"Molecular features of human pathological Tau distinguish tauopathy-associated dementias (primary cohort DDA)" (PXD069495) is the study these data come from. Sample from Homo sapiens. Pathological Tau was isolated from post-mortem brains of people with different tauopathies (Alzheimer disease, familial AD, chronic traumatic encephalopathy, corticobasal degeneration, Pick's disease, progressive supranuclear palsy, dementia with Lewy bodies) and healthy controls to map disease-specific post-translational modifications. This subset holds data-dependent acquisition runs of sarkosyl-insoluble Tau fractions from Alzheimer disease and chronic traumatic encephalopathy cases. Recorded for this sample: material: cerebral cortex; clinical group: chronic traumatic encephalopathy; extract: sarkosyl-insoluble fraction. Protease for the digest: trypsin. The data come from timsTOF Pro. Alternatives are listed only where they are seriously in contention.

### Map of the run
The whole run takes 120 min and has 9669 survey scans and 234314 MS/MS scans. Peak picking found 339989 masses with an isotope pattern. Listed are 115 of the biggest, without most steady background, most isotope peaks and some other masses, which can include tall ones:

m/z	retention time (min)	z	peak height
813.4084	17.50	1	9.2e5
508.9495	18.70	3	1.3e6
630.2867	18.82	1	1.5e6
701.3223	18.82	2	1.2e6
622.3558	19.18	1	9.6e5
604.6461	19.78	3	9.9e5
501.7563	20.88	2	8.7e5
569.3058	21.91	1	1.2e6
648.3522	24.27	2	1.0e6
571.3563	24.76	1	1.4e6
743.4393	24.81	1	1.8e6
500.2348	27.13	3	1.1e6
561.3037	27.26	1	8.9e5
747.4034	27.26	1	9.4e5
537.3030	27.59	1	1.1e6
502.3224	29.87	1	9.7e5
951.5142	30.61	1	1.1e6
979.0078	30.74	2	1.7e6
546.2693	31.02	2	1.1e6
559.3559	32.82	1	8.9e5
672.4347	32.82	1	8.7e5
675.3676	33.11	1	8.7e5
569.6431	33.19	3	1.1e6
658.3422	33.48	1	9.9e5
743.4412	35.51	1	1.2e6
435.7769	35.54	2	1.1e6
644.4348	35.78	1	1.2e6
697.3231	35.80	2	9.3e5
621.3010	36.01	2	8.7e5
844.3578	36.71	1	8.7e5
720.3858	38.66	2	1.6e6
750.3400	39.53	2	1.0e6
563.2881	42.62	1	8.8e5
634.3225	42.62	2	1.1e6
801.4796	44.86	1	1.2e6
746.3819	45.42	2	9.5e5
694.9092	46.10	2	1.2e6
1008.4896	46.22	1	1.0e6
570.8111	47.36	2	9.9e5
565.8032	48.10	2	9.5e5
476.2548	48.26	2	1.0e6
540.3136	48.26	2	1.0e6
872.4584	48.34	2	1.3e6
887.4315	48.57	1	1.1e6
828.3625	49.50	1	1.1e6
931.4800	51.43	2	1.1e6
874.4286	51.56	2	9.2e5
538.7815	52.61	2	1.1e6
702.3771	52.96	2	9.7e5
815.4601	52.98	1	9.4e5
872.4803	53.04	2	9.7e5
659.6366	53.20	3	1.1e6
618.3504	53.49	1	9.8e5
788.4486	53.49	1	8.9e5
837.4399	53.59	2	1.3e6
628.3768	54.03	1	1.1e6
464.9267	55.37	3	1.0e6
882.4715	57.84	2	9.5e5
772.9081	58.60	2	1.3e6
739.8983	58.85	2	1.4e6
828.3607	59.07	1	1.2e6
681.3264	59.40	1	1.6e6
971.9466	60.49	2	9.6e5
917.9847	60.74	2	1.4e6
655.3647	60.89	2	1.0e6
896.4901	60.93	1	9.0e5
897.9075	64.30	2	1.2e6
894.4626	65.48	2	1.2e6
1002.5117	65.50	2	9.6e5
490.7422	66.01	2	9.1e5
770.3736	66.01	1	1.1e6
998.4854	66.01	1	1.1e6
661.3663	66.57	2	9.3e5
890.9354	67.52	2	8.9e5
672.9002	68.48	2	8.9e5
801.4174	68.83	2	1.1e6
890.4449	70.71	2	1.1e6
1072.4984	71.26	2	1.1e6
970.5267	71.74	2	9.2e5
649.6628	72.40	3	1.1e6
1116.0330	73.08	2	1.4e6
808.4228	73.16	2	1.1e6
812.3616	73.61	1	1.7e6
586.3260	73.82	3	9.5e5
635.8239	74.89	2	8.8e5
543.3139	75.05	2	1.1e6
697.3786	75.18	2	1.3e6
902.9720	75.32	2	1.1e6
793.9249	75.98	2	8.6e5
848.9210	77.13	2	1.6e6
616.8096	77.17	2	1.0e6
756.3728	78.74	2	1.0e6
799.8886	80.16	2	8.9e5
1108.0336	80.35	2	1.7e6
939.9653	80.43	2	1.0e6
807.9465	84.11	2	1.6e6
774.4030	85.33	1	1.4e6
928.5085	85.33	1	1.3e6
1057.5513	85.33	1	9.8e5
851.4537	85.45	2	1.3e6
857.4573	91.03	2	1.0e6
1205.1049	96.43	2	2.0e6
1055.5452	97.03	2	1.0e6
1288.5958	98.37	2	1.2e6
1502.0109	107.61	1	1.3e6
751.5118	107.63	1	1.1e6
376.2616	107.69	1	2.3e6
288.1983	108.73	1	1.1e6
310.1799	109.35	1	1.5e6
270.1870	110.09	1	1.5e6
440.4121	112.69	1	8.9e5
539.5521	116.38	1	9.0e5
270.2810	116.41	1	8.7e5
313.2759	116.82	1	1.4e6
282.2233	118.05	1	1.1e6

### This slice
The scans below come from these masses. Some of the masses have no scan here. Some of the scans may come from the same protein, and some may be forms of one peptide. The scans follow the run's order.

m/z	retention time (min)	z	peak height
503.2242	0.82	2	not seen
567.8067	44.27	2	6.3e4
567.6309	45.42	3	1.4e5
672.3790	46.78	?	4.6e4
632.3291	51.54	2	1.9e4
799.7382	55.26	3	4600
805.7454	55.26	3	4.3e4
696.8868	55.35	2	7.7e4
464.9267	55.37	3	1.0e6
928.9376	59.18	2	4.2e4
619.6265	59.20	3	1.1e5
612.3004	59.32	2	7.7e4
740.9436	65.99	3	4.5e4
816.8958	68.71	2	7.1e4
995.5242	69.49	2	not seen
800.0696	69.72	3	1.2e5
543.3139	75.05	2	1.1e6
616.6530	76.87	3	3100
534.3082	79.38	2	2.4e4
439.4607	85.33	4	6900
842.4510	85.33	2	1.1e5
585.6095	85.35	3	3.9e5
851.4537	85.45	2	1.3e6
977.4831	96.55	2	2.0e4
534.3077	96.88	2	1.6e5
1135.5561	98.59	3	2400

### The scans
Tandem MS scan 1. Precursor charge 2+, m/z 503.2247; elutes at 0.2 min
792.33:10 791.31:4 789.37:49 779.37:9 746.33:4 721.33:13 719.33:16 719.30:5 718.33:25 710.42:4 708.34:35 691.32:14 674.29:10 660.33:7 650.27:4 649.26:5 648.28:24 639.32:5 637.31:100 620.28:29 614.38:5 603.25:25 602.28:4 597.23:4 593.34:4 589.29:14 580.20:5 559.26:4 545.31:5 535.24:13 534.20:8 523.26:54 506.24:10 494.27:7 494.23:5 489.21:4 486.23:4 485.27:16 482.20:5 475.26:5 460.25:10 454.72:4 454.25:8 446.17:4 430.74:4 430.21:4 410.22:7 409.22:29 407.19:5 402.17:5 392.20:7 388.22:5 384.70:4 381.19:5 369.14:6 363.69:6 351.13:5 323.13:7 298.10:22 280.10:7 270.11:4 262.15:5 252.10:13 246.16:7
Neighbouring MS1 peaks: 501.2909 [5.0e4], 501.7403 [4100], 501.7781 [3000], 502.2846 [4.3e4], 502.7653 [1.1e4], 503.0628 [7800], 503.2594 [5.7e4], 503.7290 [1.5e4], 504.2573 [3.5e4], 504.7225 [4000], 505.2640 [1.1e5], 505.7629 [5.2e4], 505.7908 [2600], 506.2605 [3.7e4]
Peptide matches:
#1 (-18.01)-EDAANNYAR (moderate, 75%)
Fragment ions: 637.31 is y5 | 523.26 is y4 | 708.34 is y6 | 409.22 is y3 | 620.28 is y5-NH3 | 298.10 is b3 | 691.32 is y6-NH3 | 506.24 is y4-NH3 | 779.37 is y7 | 246.16 is y2 | 392.20 is y3-NH3 | 369.14 is b4 | 351.13 is b4-H2O | 580.20 is b6-NH3 | 597.23 is b6 | 270.11 is a3

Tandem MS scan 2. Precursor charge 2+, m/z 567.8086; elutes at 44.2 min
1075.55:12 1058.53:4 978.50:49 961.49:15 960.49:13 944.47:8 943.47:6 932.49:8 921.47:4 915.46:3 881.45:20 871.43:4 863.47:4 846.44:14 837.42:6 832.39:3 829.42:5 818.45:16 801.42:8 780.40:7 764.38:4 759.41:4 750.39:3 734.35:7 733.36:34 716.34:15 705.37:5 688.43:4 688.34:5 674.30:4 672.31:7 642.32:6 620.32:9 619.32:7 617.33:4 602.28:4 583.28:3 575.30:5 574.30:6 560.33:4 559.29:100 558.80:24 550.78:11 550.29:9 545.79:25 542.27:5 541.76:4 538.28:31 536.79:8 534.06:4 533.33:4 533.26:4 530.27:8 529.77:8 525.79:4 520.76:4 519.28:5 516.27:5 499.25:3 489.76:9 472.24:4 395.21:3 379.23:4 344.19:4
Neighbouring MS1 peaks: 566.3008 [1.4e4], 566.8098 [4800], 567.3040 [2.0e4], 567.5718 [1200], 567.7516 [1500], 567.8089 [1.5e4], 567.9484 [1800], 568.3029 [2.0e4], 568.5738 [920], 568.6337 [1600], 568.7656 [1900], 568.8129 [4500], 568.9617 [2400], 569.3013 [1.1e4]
Peptide matches:
#1 RPTYTNLNR (very strong, 99%)
Fragment ions: 559.29 is p-NH3^2 | 978.50 is y8 | 733.36 is b6 | 558.80 is p-H2O^2 | 881.45 is y7 | 818.45 is a7 | 716.34 is b6-NH3 | 961.49 is y8-NH3 | 846.44 is b7 | 960.49 is b8 | 489.76 is y8^2 | 932.49 is a8 | 944.47 is b8-NH3 isotope | 780.40 is y6 | 619.32 is b5 | 943.47 is b8-NH3 | 829.42 is b7-NH3 | 472.24 is b8-NH3^2 | 602.28 is b5-NH3 | 617.33 is y5 | 499.25 is y4-NH3

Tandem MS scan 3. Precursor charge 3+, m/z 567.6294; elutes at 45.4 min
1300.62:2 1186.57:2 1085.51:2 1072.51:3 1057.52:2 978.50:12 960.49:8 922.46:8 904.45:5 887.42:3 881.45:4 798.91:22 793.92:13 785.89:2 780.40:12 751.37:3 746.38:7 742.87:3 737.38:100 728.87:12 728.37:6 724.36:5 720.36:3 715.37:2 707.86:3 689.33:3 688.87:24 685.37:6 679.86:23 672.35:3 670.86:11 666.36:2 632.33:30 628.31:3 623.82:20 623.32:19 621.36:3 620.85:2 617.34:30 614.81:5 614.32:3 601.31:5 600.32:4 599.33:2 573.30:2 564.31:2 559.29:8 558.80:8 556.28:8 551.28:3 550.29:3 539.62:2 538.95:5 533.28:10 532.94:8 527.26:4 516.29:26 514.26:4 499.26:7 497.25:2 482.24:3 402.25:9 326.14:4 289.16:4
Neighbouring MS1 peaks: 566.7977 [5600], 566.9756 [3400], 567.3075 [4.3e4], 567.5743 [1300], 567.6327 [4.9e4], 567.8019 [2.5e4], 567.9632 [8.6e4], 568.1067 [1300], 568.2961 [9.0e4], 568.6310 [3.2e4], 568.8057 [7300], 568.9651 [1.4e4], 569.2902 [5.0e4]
Peptide matches: unidentified

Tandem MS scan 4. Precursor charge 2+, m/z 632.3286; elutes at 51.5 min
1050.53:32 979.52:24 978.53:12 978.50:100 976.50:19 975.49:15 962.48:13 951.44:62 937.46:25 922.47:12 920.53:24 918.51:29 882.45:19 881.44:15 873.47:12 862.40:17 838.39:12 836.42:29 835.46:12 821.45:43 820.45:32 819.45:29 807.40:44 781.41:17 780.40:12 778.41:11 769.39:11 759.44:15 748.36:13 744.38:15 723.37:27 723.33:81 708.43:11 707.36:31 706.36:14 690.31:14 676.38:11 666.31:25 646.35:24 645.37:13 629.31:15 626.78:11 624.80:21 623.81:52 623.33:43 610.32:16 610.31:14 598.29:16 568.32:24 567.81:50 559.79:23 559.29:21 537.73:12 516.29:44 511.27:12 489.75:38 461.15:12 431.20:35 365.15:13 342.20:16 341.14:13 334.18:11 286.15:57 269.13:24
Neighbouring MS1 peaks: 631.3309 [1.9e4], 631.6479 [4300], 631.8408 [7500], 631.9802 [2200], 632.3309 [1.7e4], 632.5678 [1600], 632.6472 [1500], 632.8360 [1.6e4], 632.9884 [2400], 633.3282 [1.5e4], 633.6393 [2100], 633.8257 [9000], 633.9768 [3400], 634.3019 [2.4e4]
Relative to scan 2, this peptide measures about 129.04 Da heavier. Shared peaks include that scan's y6, y7, y8 and y8^2. Shifted by that mass: that scan's b5 to 748.36 (b6 here), b6 to 862.40 (b7 here), b7 to 975.49 (b8 here).
Peptide matches:
#1 ERPTYTNLNR (very strong, 99%)
Fragment ions: 978.50 is y8 | 286.15 is b2 | 623.81 is p-NH3^2 | 567.81 is y9^2 | 516.29 is y4 | 623.33 is p-H2O^2 | 489.75 is y8^2 | 269.13 is b2-NH3 | 559.79 is y9-NH3^2 isotope | 559.29 is y9-NH3^2 | 862.40 is b7 | 881.44 is y7 | 629.31 is b5-H2O | 975.49 is b8 | 748.36 is b6 | 780.40 is y6

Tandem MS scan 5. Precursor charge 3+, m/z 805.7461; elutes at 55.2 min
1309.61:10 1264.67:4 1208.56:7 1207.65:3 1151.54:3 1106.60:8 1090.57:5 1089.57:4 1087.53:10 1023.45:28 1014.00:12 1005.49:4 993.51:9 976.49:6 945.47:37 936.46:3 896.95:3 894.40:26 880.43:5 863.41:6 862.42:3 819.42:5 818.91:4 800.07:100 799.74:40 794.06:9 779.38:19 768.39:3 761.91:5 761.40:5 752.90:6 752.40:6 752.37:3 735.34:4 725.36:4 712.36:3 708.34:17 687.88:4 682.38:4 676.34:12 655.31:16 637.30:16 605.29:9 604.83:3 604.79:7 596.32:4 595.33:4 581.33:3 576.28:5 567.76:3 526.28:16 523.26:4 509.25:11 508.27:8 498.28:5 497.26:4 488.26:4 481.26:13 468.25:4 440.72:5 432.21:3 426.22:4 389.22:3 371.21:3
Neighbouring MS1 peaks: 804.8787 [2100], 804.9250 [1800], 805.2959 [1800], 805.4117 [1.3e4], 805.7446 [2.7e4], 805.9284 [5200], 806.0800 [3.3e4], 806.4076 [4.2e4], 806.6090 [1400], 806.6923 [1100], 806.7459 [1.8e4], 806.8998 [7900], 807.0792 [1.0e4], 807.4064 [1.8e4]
Peptide matches:
#1 QLFHPEQLITGKEDAANNYAR (very strong, 99%)
Fragment ions: 800.07 is p-NH3^3 | 799.74 is p-H2O^3 | 945.47 is y17^2 | 1023.45 is y9 | 894.40 is y8 | 779.38 is y7 | 708.34 is y6 | 637.30 is y5 | 655.31 is y12^2 | 526.28 is b4 | 676.34 is y18^3 | 1014.00 is y18^2 | 509.25 is b4-NH3 | 1309.61 is y12 | 1087.53 is y19^2 | 993.51 is b8 | 1106.60 is b9 | 508.27 is b4-H2O | 1208.56 is y11 | 604.79 is y11^2 | 752.90 is b13-NH3^2 | 976.49 is b8-NH3 | 863.41 is b7-NH3 | 752.40 is b13-H2O^2 | 880.43 is b7 | 498.28 is a4 | 761.91 is b13^2 isotope | 576.28 is y10^2 | 440.72 is b7^2 | 1090.57 is b9-NH3 isotope | 761.40 is b13^2 | 682.38 is int(PEQLIT) | 1089.57 is b9-NH3 | 687.88 is b12-H2O^2 | 1005.49 is y18-NH3^2 | 523.26 is y4 | 725.36 is y19^3 | 818.91 is b14^2 | 497.26 is b8^2 | 468.25 is int(PEQL) | 1264.67 is b11 | 595.33 is b10-H2O^2 | 488.26 is b8-H2O^2 | 735.34 is b6-NH3 | 432.21 is b7-NH3^2 | 1151.54 is y10 | 371.21 is b3-H2O | 581.33 is int(PEQLI) | 567.76 is y10-NH3^2 | 752.37 is b6 | 862.42 is b7-H2O | 896.95 is y16^2 | 1207.65 is b10 | 936.46 is y17-H2O^2 | 768.39 is y14^2 | 389.22 is b3

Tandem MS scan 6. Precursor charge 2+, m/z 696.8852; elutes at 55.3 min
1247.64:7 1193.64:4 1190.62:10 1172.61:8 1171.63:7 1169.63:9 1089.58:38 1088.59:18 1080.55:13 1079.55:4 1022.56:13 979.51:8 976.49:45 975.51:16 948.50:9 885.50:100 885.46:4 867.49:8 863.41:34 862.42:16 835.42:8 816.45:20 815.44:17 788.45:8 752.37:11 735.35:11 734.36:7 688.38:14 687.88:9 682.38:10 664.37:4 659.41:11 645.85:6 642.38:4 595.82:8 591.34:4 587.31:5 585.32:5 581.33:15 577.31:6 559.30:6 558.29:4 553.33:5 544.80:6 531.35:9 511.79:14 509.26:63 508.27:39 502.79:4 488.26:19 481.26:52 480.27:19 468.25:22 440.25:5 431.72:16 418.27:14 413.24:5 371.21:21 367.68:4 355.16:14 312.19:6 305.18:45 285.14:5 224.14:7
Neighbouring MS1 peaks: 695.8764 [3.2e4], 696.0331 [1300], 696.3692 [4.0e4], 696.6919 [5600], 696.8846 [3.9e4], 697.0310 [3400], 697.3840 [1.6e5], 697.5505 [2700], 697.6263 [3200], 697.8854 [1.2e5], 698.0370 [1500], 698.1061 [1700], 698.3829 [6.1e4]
Peptide matches: unassigned

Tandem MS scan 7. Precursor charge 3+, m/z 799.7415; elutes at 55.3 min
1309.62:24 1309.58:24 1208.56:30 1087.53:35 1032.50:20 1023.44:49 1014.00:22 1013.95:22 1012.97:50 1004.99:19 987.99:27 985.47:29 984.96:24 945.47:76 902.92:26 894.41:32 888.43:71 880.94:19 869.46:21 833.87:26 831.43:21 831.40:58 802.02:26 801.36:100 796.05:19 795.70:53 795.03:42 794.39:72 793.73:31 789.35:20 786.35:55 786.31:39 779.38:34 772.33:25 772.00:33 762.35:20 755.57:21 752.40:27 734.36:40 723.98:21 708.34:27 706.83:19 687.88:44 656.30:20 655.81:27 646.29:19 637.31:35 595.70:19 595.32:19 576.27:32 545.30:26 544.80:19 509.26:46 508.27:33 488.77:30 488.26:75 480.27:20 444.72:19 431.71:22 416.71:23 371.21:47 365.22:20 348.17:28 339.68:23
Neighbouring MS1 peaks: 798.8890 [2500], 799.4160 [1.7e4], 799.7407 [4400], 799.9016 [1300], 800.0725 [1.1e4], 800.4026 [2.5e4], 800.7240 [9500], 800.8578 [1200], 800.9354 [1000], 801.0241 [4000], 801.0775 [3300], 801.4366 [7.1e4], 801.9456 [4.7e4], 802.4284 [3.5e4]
Peptide matches: unknown

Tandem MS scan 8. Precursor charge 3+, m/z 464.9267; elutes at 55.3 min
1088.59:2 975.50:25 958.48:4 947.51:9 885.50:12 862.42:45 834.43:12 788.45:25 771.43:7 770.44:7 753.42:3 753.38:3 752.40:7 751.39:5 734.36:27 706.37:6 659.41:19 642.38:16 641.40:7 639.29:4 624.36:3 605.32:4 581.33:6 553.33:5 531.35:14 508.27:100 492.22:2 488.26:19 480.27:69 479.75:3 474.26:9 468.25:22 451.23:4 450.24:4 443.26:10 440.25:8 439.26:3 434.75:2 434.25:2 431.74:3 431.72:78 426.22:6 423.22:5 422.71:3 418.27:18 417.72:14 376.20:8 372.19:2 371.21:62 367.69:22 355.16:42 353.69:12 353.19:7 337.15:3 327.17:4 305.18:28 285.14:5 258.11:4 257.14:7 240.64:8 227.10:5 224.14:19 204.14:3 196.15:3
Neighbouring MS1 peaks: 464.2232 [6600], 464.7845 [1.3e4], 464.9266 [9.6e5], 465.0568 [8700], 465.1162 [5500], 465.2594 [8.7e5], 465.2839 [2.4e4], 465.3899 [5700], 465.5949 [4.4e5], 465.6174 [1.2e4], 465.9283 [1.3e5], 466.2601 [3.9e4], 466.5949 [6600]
Peptide matches: none found

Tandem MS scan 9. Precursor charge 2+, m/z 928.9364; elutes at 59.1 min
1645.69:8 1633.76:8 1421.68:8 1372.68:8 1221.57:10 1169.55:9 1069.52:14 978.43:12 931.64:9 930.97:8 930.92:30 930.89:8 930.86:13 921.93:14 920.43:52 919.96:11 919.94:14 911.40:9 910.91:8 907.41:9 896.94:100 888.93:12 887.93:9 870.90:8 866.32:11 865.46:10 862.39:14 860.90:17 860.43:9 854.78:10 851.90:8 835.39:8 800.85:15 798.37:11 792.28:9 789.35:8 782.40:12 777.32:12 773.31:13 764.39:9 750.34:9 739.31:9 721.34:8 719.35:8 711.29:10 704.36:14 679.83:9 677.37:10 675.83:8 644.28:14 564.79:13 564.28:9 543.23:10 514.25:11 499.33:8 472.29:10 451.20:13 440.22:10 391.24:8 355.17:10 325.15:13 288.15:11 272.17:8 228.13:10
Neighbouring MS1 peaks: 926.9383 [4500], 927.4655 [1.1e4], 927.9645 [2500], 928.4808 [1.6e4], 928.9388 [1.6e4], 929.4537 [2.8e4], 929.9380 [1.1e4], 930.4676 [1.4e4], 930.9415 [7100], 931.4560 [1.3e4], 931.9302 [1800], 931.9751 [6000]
Peptide matches:
#1 HSFGGGTGSGFTSLLM(+15.99)ER (strong, 90%)
Fragment ions: 896.94 is p-CH4SO^2 | 920.43 is p-NH3^2 | 644.28 is b7 | 1069.52 is y9 | 919.94 is p-H2O^2 | 451.20 is y3 | 543.23 is b6 | 677.37 is y5 | 865.46 is y7 | 564.28 is y4 | 764.39 is y6 | 851.90 is y17-NH3^2

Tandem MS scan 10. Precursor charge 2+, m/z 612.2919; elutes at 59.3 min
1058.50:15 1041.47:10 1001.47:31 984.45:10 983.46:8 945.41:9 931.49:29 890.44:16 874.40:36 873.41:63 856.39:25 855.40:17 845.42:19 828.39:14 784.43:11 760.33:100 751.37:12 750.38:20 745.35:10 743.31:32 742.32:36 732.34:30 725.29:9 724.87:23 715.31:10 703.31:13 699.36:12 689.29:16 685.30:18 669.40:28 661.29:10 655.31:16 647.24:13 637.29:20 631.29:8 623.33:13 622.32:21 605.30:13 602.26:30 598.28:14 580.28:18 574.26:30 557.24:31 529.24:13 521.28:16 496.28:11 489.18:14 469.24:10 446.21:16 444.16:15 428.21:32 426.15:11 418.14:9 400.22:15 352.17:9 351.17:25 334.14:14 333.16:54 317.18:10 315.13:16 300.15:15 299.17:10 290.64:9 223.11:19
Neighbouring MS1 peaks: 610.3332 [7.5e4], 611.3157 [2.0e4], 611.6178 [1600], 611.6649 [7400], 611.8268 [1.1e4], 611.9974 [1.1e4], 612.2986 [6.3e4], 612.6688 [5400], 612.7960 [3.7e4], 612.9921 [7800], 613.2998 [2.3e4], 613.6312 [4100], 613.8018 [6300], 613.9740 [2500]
Peptide matches:
#1 LADQC(+71.04)TGLQGF (very strong, 99%)
Fragment ions: 760.33 is b7 | 873.41 is b8 | 333.16 is y3-H2O | 742.32 is b7-H2O | 428.21 is b4 | 743.31 is b7-NH3 | 1001.47 is b9 | 732.34 is a7 | 574.26 is a5 | 602.26 is b5 | 351.17 is y3 | 856.39 is b8-NH3 | 622.32 is y6 | 845.42 is a8 | 223.11 is y2 | 685.30 is b6-H2O | 855.40 is b8-H2O | 446.21 is int(C(+71.04)TGL) | 315.13 is int(ADQ) | 521.28 is y5 | 300.15 is b3 | 1058.50 is b10 | 400.22 is a4 | 334.14 is y3-NH3 | 703.31 is b6 | 605.30 is y6-NH3 | 299.17 is int(GLQ) | 1041.47 is b10-NH3 | 984.45 is b9-NH3 | 418.14 is int(DQC(+71.04)) | 983.46 is b9-H2O

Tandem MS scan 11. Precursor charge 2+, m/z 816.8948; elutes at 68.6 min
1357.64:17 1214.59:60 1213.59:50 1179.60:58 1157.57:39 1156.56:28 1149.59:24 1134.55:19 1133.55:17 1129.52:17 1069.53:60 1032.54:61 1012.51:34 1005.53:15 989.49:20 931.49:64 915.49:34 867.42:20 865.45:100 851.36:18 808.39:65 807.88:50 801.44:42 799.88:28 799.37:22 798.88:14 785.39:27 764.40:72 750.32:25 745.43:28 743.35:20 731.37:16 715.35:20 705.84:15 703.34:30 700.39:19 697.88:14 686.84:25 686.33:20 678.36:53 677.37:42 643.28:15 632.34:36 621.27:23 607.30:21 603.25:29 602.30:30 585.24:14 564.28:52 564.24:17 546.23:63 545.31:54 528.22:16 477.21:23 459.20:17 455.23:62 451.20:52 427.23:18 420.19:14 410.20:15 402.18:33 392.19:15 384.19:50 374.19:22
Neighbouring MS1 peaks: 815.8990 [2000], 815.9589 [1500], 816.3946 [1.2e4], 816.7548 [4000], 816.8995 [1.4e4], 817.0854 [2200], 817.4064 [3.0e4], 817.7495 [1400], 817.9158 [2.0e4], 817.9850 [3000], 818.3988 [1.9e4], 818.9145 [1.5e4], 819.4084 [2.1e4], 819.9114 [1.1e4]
Against scan 9, the neutral mass is about 224.08 Da lighter. The peaks in common include scan 9's y3, y4, y5, y6, y7 and y9. Shifted by that mass: scan 9's b7 to 420.19 (b5 here).
Peptide matches:
#1 FGGGTGSGFTSLLM(+15.99)ER (very strong, 99%)
Fragment ions: 865.45 is y7 | 764.40 is y6 | 546.23 is b7-H2O | 1069.53 is y9 | 1214.59 is y11 isotope | 451.20 is y3 | 564.28 is y4 | 807.88 is p-H2O^2 | 1213.59 is y11 | 801.44 is y7-CH4SO | 677.37 is y5 | 1157.57 is y10 isotope | 1012.51 is y8 | 402.18 is b5-H2O | 603.25 is b8-H2O | 1156.56 is y10 | 750.32 is b9-H2O | 686.84 is y13^2 isotope | 1149.59 is y11-CH4SO | 621.27 is b8 | 477.21 is b6 | 607.30 is y11^2 | 743.35 is y15^2 | 686.33 is y13^2 | 851.36 is b10-H2O | 564.24 is b7 | 459.20 is b6-H2O | 1005.53 is y9-CH4SO | 705.84 is y14-H2O^2 | 392.19 is a5 | 420.19 is b5

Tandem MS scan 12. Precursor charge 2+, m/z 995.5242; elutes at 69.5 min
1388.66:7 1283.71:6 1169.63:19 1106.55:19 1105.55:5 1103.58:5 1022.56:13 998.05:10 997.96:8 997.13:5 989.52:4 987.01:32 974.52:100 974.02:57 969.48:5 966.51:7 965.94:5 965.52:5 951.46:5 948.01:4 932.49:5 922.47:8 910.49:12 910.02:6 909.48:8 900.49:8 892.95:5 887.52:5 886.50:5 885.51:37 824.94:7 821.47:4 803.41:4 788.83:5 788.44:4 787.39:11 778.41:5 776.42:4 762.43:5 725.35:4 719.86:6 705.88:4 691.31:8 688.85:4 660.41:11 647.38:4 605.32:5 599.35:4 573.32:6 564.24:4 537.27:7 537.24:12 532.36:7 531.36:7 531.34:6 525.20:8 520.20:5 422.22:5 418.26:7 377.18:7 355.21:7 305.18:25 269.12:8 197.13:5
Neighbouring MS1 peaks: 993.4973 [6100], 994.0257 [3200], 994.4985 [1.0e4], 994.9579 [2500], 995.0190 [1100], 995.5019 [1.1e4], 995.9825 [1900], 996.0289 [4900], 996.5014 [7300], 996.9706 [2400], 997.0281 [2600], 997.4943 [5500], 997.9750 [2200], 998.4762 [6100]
Peptide matches:
#1 TGTYRQ(+0.98)LFHPEQLITGK (moderate, 75%)
#2 TGTYR(+0.98)QLFHPEQLITGK (very weak, 10%)
Positional isomers that this scan does not fully resolve.
Fragment ions under the best match: 885.51 is y8 | 987.01 is p-NH3^2 | 305.18 is y3 | 1169.63 is y10 | 1022.56 is y9 | 922.47 is b16^2 | 691.31 is b6-NH3 | 418.26 is y4 | 531.34 is y5 | 1105.55 is b9 | 951.46 is b8-NH3 | 788.44 is y7 | 803.41 is b7-H2O

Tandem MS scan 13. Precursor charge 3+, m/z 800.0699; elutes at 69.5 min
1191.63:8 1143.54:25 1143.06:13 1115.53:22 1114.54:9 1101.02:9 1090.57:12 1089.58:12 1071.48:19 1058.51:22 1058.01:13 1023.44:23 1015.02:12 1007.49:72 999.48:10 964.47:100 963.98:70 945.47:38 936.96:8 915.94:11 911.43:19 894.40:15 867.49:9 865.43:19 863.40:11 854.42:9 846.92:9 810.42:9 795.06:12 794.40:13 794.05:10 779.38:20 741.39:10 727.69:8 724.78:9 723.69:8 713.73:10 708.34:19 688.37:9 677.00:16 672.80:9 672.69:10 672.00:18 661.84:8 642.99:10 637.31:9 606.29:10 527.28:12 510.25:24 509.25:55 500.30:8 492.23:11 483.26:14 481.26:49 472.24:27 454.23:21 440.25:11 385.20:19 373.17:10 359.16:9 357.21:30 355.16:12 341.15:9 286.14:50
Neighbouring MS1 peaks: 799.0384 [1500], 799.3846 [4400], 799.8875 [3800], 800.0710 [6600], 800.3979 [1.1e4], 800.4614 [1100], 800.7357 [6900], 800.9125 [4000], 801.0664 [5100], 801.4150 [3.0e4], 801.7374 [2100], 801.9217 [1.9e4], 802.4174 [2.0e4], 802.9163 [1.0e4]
Peptide matches:
#1 LGDVSPTQIDVSQFGSFKEDTK (strong, 90%)
Fragment ions: 964.47 is y17^2 isotope | 1007.49 is y18^2 | 963.98 is y17^2 | 286.14 is b3 | 945.47 is b18-NH3^2 | 357.21 is a4 | 472.24 is b5 | 1058.51 is y9 | 454.23 is b5-H2O | 911.43 is y8 | 385.20 is b4 | 1143.06 is y21^2 | 794.40 is p-NH3^3 | 492.23 is y4 | 794.05 is p-H2O^3 | 373.17 is int(KED) | 854.42 is y7 | 637.31 is y11^2 | 1114.54 is y20^2

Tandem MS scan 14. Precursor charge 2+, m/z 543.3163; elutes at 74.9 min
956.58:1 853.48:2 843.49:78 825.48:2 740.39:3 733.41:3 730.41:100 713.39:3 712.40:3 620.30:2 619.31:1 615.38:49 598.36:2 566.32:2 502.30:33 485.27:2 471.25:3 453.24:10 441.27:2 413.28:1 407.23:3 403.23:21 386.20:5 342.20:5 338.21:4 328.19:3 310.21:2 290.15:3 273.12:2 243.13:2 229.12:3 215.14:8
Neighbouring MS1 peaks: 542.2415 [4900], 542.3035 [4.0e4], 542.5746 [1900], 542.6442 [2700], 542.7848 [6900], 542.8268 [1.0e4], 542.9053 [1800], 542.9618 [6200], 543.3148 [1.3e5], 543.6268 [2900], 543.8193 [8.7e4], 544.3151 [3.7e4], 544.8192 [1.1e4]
Peptide matches:
#1 EIIDLVLDR (very strong, 99%)
Fragment ions: 730.41 is y6 | 843.49 is y7 | 615.38 is y5 | 502.30 is y4 | 403.23 is y3 | 453.24 is b4-H2O | 215.14 is a2 | 386.20 is y3-NH3 | 342.20 is int(IID) | 338.21 is b3-H2O | 229.12 is int(ID) | 471.25 is b4 | 290.15 is y2 | 712.40 is y6-H2O | 713.39 is y6-NH3 | 328.19 is int(DLV) | 566.32 is b5-H2O | 273.12 is y2-NH3 | 825.48 is y7-H2O | 441.27 is int(IDLV) | 243.13 is b2 | 485.27 is y4-NH3 | 598.36 is y5-NH3 | 956.58 is y8

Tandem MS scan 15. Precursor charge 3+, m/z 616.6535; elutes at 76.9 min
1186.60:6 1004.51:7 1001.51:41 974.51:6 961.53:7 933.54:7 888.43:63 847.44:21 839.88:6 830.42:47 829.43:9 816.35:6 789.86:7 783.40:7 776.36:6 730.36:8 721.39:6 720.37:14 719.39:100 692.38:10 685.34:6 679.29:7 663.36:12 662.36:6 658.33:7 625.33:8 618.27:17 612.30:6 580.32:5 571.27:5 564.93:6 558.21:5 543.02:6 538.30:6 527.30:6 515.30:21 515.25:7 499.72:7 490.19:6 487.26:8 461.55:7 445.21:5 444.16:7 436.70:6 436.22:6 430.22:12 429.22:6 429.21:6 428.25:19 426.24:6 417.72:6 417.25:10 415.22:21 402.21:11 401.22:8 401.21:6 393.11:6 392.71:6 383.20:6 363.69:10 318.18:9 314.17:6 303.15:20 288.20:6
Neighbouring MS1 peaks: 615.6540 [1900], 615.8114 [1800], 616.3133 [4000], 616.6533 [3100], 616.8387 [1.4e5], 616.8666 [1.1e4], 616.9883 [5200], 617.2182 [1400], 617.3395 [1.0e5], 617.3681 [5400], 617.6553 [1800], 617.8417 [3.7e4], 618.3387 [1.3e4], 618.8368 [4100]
Peptide matches:
#1 KLADQC(+71.04)TGLQGFLVFH (very strong, 99%)
Fragment ions: 719.39 is y6 | 888.43 is b8 | 830.42 is y7-NH3 | 1001.51 is b9 | 847.44 is y7 | 515.30 is y4 | 303.15 is y2 | 428.25 is b4 | 402.21 is y3 | 417.25 is int(GFLV) | 318.18 is int(GFL) | 730.36 is b6 | 658.33 is b12-H2O^2 | 662.36 is y5 | 538.30 is b5-H2O | 1186.60 is b11

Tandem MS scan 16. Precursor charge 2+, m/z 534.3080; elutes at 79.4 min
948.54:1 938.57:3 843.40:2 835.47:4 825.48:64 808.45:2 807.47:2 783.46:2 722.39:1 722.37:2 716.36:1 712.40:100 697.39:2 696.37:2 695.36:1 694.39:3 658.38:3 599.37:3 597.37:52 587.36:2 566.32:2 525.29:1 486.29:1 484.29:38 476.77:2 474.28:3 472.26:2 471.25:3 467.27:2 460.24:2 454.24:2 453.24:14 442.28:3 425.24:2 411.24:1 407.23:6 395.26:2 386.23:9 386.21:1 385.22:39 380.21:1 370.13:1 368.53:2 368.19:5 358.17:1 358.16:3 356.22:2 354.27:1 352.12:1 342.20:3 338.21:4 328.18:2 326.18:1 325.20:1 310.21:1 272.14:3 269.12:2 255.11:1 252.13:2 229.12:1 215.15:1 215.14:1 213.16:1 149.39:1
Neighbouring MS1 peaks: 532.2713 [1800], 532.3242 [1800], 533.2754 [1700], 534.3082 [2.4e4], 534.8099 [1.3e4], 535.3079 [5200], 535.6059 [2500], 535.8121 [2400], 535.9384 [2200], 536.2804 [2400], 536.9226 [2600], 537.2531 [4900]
Compared with scan 14, this peptide measures about 18.02 Da lighter. Shared peaks include scan 14's b4. Moved by the same mass: scan 14's y2 to 272.14, y3 to 385.22, y4 to 484.29, y5 to 597.37, y6 to 712.40.
Peptide matches:
#1 EIIDLVLD(-18.01)R (strong, 85%)
Fragment ions: 712.40 is y6 | 825.48 is y7 | 597.37 is y5 | 385.22 is y3 | 484.29 is y4 | 453.24 is b4-H2O | 368.19 is y3-NH3 | 338.21 is b3-H2O | 471.25 is b4 | 272.14 is y2 | 938.57 is y8 | 342.20 is int(IID) | 694.39 is y6-H2O | 807.47 is y7-H2O | 566.32 is b5-H2O | 356.22 is b3 | 467.27 is y4-NH3 | 808.45 is y7-NH3 | 255.11 is y2-NH3 | 213.16 is int(LV) | 215.14 is a2 | 229.12 is int(ID) | 695.36 is y6-NH3

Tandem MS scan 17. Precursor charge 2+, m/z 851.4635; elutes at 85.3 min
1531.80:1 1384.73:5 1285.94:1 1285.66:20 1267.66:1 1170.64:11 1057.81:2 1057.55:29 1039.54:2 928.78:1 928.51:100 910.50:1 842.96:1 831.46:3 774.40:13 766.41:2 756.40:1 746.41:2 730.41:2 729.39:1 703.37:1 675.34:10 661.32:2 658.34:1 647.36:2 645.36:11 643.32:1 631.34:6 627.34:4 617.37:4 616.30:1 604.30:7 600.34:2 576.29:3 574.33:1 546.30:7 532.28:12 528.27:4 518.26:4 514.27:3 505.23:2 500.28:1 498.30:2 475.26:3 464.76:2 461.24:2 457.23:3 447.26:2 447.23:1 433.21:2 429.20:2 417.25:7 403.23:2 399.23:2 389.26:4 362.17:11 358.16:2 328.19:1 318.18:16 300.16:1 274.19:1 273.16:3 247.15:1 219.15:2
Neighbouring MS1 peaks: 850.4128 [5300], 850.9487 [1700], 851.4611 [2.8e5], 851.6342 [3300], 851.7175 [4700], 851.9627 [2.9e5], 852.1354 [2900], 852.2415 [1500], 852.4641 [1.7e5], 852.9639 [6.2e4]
Peptide matches:
#1 AVFVDLEPTVIDEVR (very strong, 99%)
Fragment ions: 928.51 is y8 | 1057.55 is y9 | 1285.66 is y11 | 318.18 is b3 | 774.40 is b7 | 532.28 is b5 | 362.17 is int(FVD) | 1170.64 is y10 | 645.36 is b6 | 417.25 is b4 | 631.34 is y5 | 1384.73 is y12 | 518.26 is y4 | 389.26 is a4 | 617.37 is a6 | 627.34 is b6-H2O | 475.26 is int(FVDL) | 457.23 is int(VDLE) | 831.46 is y7 | 514.27 is b5-H2O | 746.41 is a7 | 730.41 is y6 | 403.23 is y3 | 766.41 is y13^2 | 358.16 is int(DLE) | 1039.54 is y9-H2O | 219.15 is int(VF-CO) | 461.24 is int(VFVD) | 464.76 is y8^2 | 756.40 is b7-H2O | 247.15 is int(VF) | 1531.80 is y13 | 1267.66 is y11-H2O | 910.50 is y8-H2O | 328.19 is int(VDL) | 274.19 is y2 | 842.96 is p-NH3^2

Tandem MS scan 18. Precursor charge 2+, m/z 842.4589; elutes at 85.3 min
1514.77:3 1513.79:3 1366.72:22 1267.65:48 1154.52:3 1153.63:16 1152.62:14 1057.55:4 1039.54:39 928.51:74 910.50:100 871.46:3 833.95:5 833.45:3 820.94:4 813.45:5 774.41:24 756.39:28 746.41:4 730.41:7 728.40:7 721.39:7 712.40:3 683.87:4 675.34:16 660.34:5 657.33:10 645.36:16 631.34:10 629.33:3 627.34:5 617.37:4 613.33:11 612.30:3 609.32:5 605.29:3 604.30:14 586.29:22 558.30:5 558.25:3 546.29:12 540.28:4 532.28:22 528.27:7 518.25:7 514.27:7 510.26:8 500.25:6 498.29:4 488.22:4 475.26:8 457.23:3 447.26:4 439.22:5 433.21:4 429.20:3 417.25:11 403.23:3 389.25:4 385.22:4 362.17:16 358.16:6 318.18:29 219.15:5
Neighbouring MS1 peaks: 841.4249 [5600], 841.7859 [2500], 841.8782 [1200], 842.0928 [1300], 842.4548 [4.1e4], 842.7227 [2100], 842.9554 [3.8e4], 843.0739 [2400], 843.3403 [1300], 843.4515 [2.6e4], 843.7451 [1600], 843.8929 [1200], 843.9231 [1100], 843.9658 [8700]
Against scan 17, the neutral mass is about 18.01 Da lighter. The peaks in common include that scan's b4, b5, b6, b7, y3, y4, y5 and y6. Moved by the same mass: that scan's y7 to 813.45, y8 to 910.50, y9 to 1039.54, y10 to 1152.62, y11 to 1267.65.
Peptide matches:
#1 AVFVDLEPT(-18.01)VIDEVR (moderate, 80%)
#2 AVFVDLEPTVID(-18.01)EVR (very weak, 10%)
Positional isomers that this scan does not fully resolve.
Fragment ions under the best match: 910.50 is y8 | 1267.65 is y11 | 1039.54 is y9 | 318.18 is b3 | 756.39 is b7-H2O | 774.41 is b7 | 1366.72 is y12 | 532.28 is b5 | 362.17 is int(FVD) | 1153.63 is y10 isotope | 645.36 is b6 | 1152.62 is y10 | 613.33 is y5-H2O | 417.25 is b4 | 631.34 is y5 | 514.27 is b5-H2O | 518.25 is y4 | 730.41 is y6 | 500.25 is y4-H2O | 358.16 is int(DLE) | 813.45 is y7 | 833.95 is p-NH3^2 | 746.41 is a7 | 389.25 is a4 | 683.87 is y12^2 | 385.22 is y3-H2O | 403.23 is y3 | 457.23 is int(VDLE) | 833.45 is p-H2O^2 | 712.40 is y6-H2O | 871.46 is b8 | 1513.79 is y13

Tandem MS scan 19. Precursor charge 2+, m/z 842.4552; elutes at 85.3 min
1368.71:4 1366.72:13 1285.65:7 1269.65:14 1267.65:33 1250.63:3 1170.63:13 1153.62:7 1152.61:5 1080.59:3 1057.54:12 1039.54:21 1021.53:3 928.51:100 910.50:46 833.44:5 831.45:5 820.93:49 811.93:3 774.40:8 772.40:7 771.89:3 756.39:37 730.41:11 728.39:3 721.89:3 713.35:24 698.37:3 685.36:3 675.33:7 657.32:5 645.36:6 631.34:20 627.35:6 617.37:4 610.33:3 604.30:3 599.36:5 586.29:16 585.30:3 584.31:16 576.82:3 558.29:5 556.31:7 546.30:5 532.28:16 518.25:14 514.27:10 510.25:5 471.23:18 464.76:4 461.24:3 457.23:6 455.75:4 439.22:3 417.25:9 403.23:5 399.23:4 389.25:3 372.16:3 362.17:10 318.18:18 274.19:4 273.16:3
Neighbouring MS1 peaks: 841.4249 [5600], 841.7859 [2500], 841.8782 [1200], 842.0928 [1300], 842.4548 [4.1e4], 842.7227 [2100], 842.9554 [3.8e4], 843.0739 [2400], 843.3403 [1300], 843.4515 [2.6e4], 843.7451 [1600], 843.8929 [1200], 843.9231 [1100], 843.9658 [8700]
Relative to scan 17, this peptide measures about 18.02 Da lighter. The peaks in common include that scan's y2, y3, y4, y5, y6, y7, y8 and y8^2. Moved by the same mass: scan 17's b7 to 756.39, y9 to 1039.54, y10 to 1152.61, y11 to 1267.65, y12 to 1366.72.
Peptide matches:
#1 AVFVDLE(-18.01)PTVIDEVR (moderate, 75%)
#2 AVFVDLEPT(-18.01)VIDEVR (very weak, 10%)
Positional isomers that this scan does not fully resolve.
Fragment ions under the best match: 928.51 is y8 | 910.50 is y8-H2O | 756.39 is b7 | 1267.65 is y11 | 1039.54 is y9 | 631.34 is y5 | 318.18 is b3 | 532.28 is b5 | 518.25 is y4 | 1366.72 is y12 | 730.41 is y6 | 362.17 is int(FVD) | 514.27 is b5-H2O | 417.25 is b4 | 1153.62 is y10 isotope | 457.23 is int(VIDE) | 627.35 is b6-H2O | 645.36 is b6 | 1152.61 is y10 | 403.23 is y3 | 831.45 is y7 | 833.44 is p-H2O^2 | 274.19 is y2 | 617.37 is a6 | 399.23 is b4-H2O | 455.75 is y8-H2O^2 | 464.76 is y8^2 | 1021.53 is y9-H2O | 389.25 is a4 | 1250.63 is y11-NH3 | 576.82 is y10^2 | 461.24 is int(VFVD)

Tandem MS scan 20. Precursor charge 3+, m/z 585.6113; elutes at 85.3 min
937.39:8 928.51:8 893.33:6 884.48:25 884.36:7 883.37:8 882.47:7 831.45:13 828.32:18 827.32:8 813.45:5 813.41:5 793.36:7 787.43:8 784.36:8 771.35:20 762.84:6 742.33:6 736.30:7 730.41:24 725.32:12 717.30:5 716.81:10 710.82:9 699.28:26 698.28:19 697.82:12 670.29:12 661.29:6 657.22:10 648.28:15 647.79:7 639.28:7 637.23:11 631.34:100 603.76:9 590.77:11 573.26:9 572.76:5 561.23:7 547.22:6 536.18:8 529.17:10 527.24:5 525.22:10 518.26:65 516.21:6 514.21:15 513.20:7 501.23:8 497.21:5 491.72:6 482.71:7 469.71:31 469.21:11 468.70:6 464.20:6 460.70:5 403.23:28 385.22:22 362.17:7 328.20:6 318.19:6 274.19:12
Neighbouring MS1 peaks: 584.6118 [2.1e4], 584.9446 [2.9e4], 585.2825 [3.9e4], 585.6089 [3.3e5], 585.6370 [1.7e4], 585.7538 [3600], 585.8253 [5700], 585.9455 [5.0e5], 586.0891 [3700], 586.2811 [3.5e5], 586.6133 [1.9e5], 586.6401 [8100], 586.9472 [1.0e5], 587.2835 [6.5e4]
Compared with scan 17, this peptide measures about 52.90 Da heavier. Shared peaks include scan 17's b3, y2, y3, y4, y5, y6, y7 and y8. Shifted by that mass: that scan's b6 to 698.28, b7 to 827.32.
Peptide matches:
#1 AVFVDLEPTVIDEVR, carrying an iron(III) ion in place of three protons (+52.911 Da) at an undetermined site (strong, 90%)
Fragment ions: 631.34 is y5 | 518.26 is y4 | 403.23 is y3 | 730.41 is y6 | 385.22 is y3-H2O | 698.28 is b6 | 831.45 is y7 | 274.19 is y2 | 710.82 is y12-NH3^2 | 827.32 is b7 | 928.51 is y8 | 501.23 is y4-NH3 | 784.36 is y13-NH3^2 | 318.19 is b3 | 813.45 is y7-H2O

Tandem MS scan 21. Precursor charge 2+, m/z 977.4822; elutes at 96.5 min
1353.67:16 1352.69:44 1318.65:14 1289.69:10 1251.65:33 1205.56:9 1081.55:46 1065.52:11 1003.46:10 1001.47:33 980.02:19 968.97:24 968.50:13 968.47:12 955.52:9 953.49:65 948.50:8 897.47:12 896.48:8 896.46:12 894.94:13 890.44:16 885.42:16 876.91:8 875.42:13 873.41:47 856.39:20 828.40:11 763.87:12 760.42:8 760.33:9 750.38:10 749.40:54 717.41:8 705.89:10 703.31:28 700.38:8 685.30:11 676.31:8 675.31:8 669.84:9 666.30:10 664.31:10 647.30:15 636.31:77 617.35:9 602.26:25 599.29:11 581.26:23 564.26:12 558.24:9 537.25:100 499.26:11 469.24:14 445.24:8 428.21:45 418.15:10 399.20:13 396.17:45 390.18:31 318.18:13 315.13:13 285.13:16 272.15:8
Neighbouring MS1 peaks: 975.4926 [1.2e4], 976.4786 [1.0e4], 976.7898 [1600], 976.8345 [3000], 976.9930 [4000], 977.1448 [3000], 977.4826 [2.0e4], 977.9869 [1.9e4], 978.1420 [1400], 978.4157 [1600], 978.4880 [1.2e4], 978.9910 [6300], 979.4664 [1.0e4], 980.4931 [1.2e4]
Compared with scan 10, the neutral mass is about 730.38 Da heavier. Shared peaks include that scan's b4, b5, b6, b7, b8 and b9. Shifted by that mass: scan 10's y2 to 953.49 (y8 here), y3 to 1081.55 (y9 here), y5 to 1251.65 (y11 here), y6 to 1352.69 (y12 here).
Peptide matches:
#1 LADQC(+71.04)TGLQGFLVFHSF (very strong, 99%)
Fragment ions: 537.25 is y4 | 636.31 is y5 | 953.49 is y8 | 749.40 is y6 | 873.41 is b8 | 1081.55 is y9 | 428.21 is b4 | 1352.69 is y12 | 1251.65 is y11 | 1001.47 is b9 | 390.18 is y3 | 703.31 is b6 | 602.26 is b5 | 968.97 is p-NH3^2 | 856.39 is b8-NH3 | 285.13 is int(FH) | 885.42 is y15^2 | 1318.65 is b12 | 315.13 is int(ADQ) | 894.94 is b16^2 | 763.87 is y13^2 | 968.47 is p-H2O^2 | 896.46 is y7 | 685.30 is b6-H2O | 1205.56 is b11 | 760.33 is b7 | 876.91 is y15-NH3^2 | 675.31 is a6

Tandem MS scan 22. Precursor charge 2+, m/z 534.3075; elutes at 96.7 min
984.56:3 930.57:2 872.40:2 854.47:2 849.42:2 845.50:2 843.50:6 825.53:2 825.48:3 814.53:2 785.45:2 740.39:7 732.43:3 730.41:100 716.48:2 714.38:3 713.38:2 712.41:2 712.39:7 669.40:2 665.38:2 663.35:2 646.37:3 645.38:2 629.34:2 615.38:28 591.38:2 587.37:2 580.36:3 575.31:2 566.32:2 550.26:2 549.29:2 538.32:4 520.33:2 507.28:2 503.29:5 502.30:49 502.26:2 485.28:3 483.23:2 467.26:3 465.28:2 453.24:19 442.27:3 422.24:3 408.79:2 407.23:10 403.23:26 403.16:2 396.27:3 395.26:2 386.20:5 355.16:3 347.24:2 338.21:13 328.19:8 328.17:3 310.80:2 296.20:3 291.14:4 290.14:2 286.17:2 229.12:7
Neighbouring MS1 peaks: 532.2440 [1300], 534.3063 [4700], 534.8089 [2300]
Compared with scan 14, this peptide measures about 18.02 Da lighter. Shared peaks include scan 14's y2, y3, y4, y5, y6 and y7. Shifted by that mass: scan 14's b4 to 453.24.
Peptide matches:
#1 (-18.01)-EIIDLVLDR (moderate, 75%)
Fragment ions: 730.41 is y6 | 502.30 is y4 | 615.38 is y5 | 403.23 is y3 | 453.24 is b4 | 338.21 is b3 | 712.39 is y6-H2O | 229.12 is int(ID) | 843.50 is y7 | 386.20 is y3-NH3 | 538.32 is a5 | 422.24 is y7^2 | 825.48 is y7-H2O | 485.28 is y4-NH3 | 665.38 is b6 | 566.32 is b5 | 290.14 is y2 | 713.38 is y6-NH3

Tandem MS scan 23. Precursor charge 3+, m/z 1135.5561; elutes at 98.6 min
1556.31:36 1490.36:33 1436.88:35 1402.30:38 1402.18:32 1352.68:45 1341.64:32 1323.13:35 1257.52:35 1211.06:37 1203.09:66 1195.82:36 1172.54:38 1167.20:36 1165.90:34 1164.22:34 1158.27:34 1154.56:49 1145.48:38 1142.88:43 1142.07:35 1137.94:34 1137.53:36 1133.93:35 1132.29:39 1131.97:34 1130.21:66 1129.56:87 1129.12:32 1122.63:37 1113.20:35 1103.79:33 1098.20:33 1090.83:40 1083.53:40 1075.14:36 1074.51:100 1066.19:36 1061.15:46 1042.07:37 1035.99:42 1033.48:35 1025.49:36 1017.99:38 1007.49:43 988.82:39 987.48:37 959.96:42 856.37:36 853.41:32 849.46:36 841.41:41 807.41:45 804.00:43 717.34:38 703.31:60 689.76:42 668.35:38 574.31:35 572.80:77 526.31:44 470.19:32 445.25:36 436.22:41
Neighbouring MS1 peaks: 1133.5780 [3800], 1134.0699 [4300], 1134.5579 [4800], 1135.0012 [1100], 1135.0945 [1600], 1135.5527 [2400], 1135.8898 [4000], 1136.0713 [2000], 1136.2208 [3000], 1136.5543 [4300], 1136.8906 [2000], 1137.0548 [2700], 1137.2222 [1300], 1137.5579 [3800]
Peptide matches:
#1 LADQC(+71.04)TGLQGFLVFHSFGGGTGSGFTSLLMER (weak, 60%)
Fragment ions: 1129.56 is p-H2O^3 | 703.31 is b6 | 959.96 is b17-NH3^2 | 849.46 is y7 | 856.37 is b8-NH3 | 1025.49 is b19^2 | 1402.18 is y27^2

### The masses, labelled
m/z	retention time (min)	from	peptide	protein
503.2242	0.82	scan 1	(-18.01)-EDAANNYAR (uncertain)	TUBA1A (or a close relative), if the peptide is right
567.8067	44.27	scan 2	RPTYTNLNR	TUBA1A (or a close relative)
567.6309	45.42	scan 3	unassigned	-
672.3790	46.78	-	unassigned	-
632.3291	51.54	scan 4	ERPTYTNLNR	TUBA1A (or a close relative)
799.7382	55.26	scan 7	unassigned	-
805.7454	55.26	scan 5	QLFHPEQLITGKEDAANNYAR	TUBA1A (or a close relative)
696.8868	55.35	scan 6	unassigned	-
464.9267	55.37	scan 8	unassigned	-
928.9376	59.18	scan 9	HSFGGGTGSGFTSLLM(+15.99)ER	TUBA1A (or a close relative)
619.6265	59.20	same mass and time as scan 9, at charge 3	HSFGGGTGSGFTSLLM(+15.99)ER	TUBA1A (or a close relative)
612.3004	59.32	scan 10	LADQC(+71.04)TGLQGF	TUBA1A (or a close relative)
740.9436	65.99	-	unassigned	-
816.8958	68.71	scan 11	FGGGTGSGFTSLLM(+15.99)ER	TUBA1A (or a close relative)
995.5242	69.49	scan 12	TGTYRQ(+0.98)LFHPEQLITGK (site uncertain)	TUBA1A (or a close relative)
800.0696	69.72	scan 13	LGDVSPTQIDVSQFGSFKEDTK	-
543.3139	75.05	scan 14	EIIDLVLDR	TUBA1A (or a close relative)
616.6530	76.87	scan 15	KLADQC(+71.04)TGLQGFLVFH	TUBA1A (or a close relative)
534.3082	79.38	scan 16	EIIDLVLD(-18.01)R	TUBA1A (or a close relative)
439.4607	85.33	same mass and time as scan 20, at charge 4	AVFVDLEPTVIDEVR plus an iron(III) ion in place of three protons (+52.911 Da), site not determined	TUBA1A (or a close relative)
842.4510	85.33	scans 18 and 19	AVFVDLEPT(-18.01)VIDEVR (site uncertain)	TUBA1A (or a close relative)
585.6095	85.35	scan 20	AVFVDLEPTVIDEVR and an iron(III) ion in place of three protons (+52.911 Da), position not fixed by the fragments	TUBA1A (or a close relative)
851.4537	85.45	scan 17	AVFVDLEPTVIDEVR	TUBA1A (or a close relative)
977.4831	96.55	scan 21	LADQC(+71.04)TGLQGFLVFHSF	TUBA1A (or a close relative)
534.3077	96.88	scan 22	(-18.01)-EIIDLVLDR (uncertain)	TUBA1A (or a close relative), if the peptide is right
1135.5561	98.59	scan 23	LADQC(+71.04)TGLQGFLVFHSFGGGTGSGFTSLLMER (uncertain)	TUBA1A (or a close relative), if the peptide is right

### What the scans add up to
- Scans 2, 4, 5, 9, 10, 11, 12, 14, 15, 16, 17, 18, 19, 20 and 21: 11 peptides of Tubulin alpha-1A chain (TUBA1A, Q71U36). These scans cover residues 65-105, 113-121, 124-156 and 220-229 of its 451 residues. Each could also come from a close relative. Scans 1, 22 and 23 may belong here too.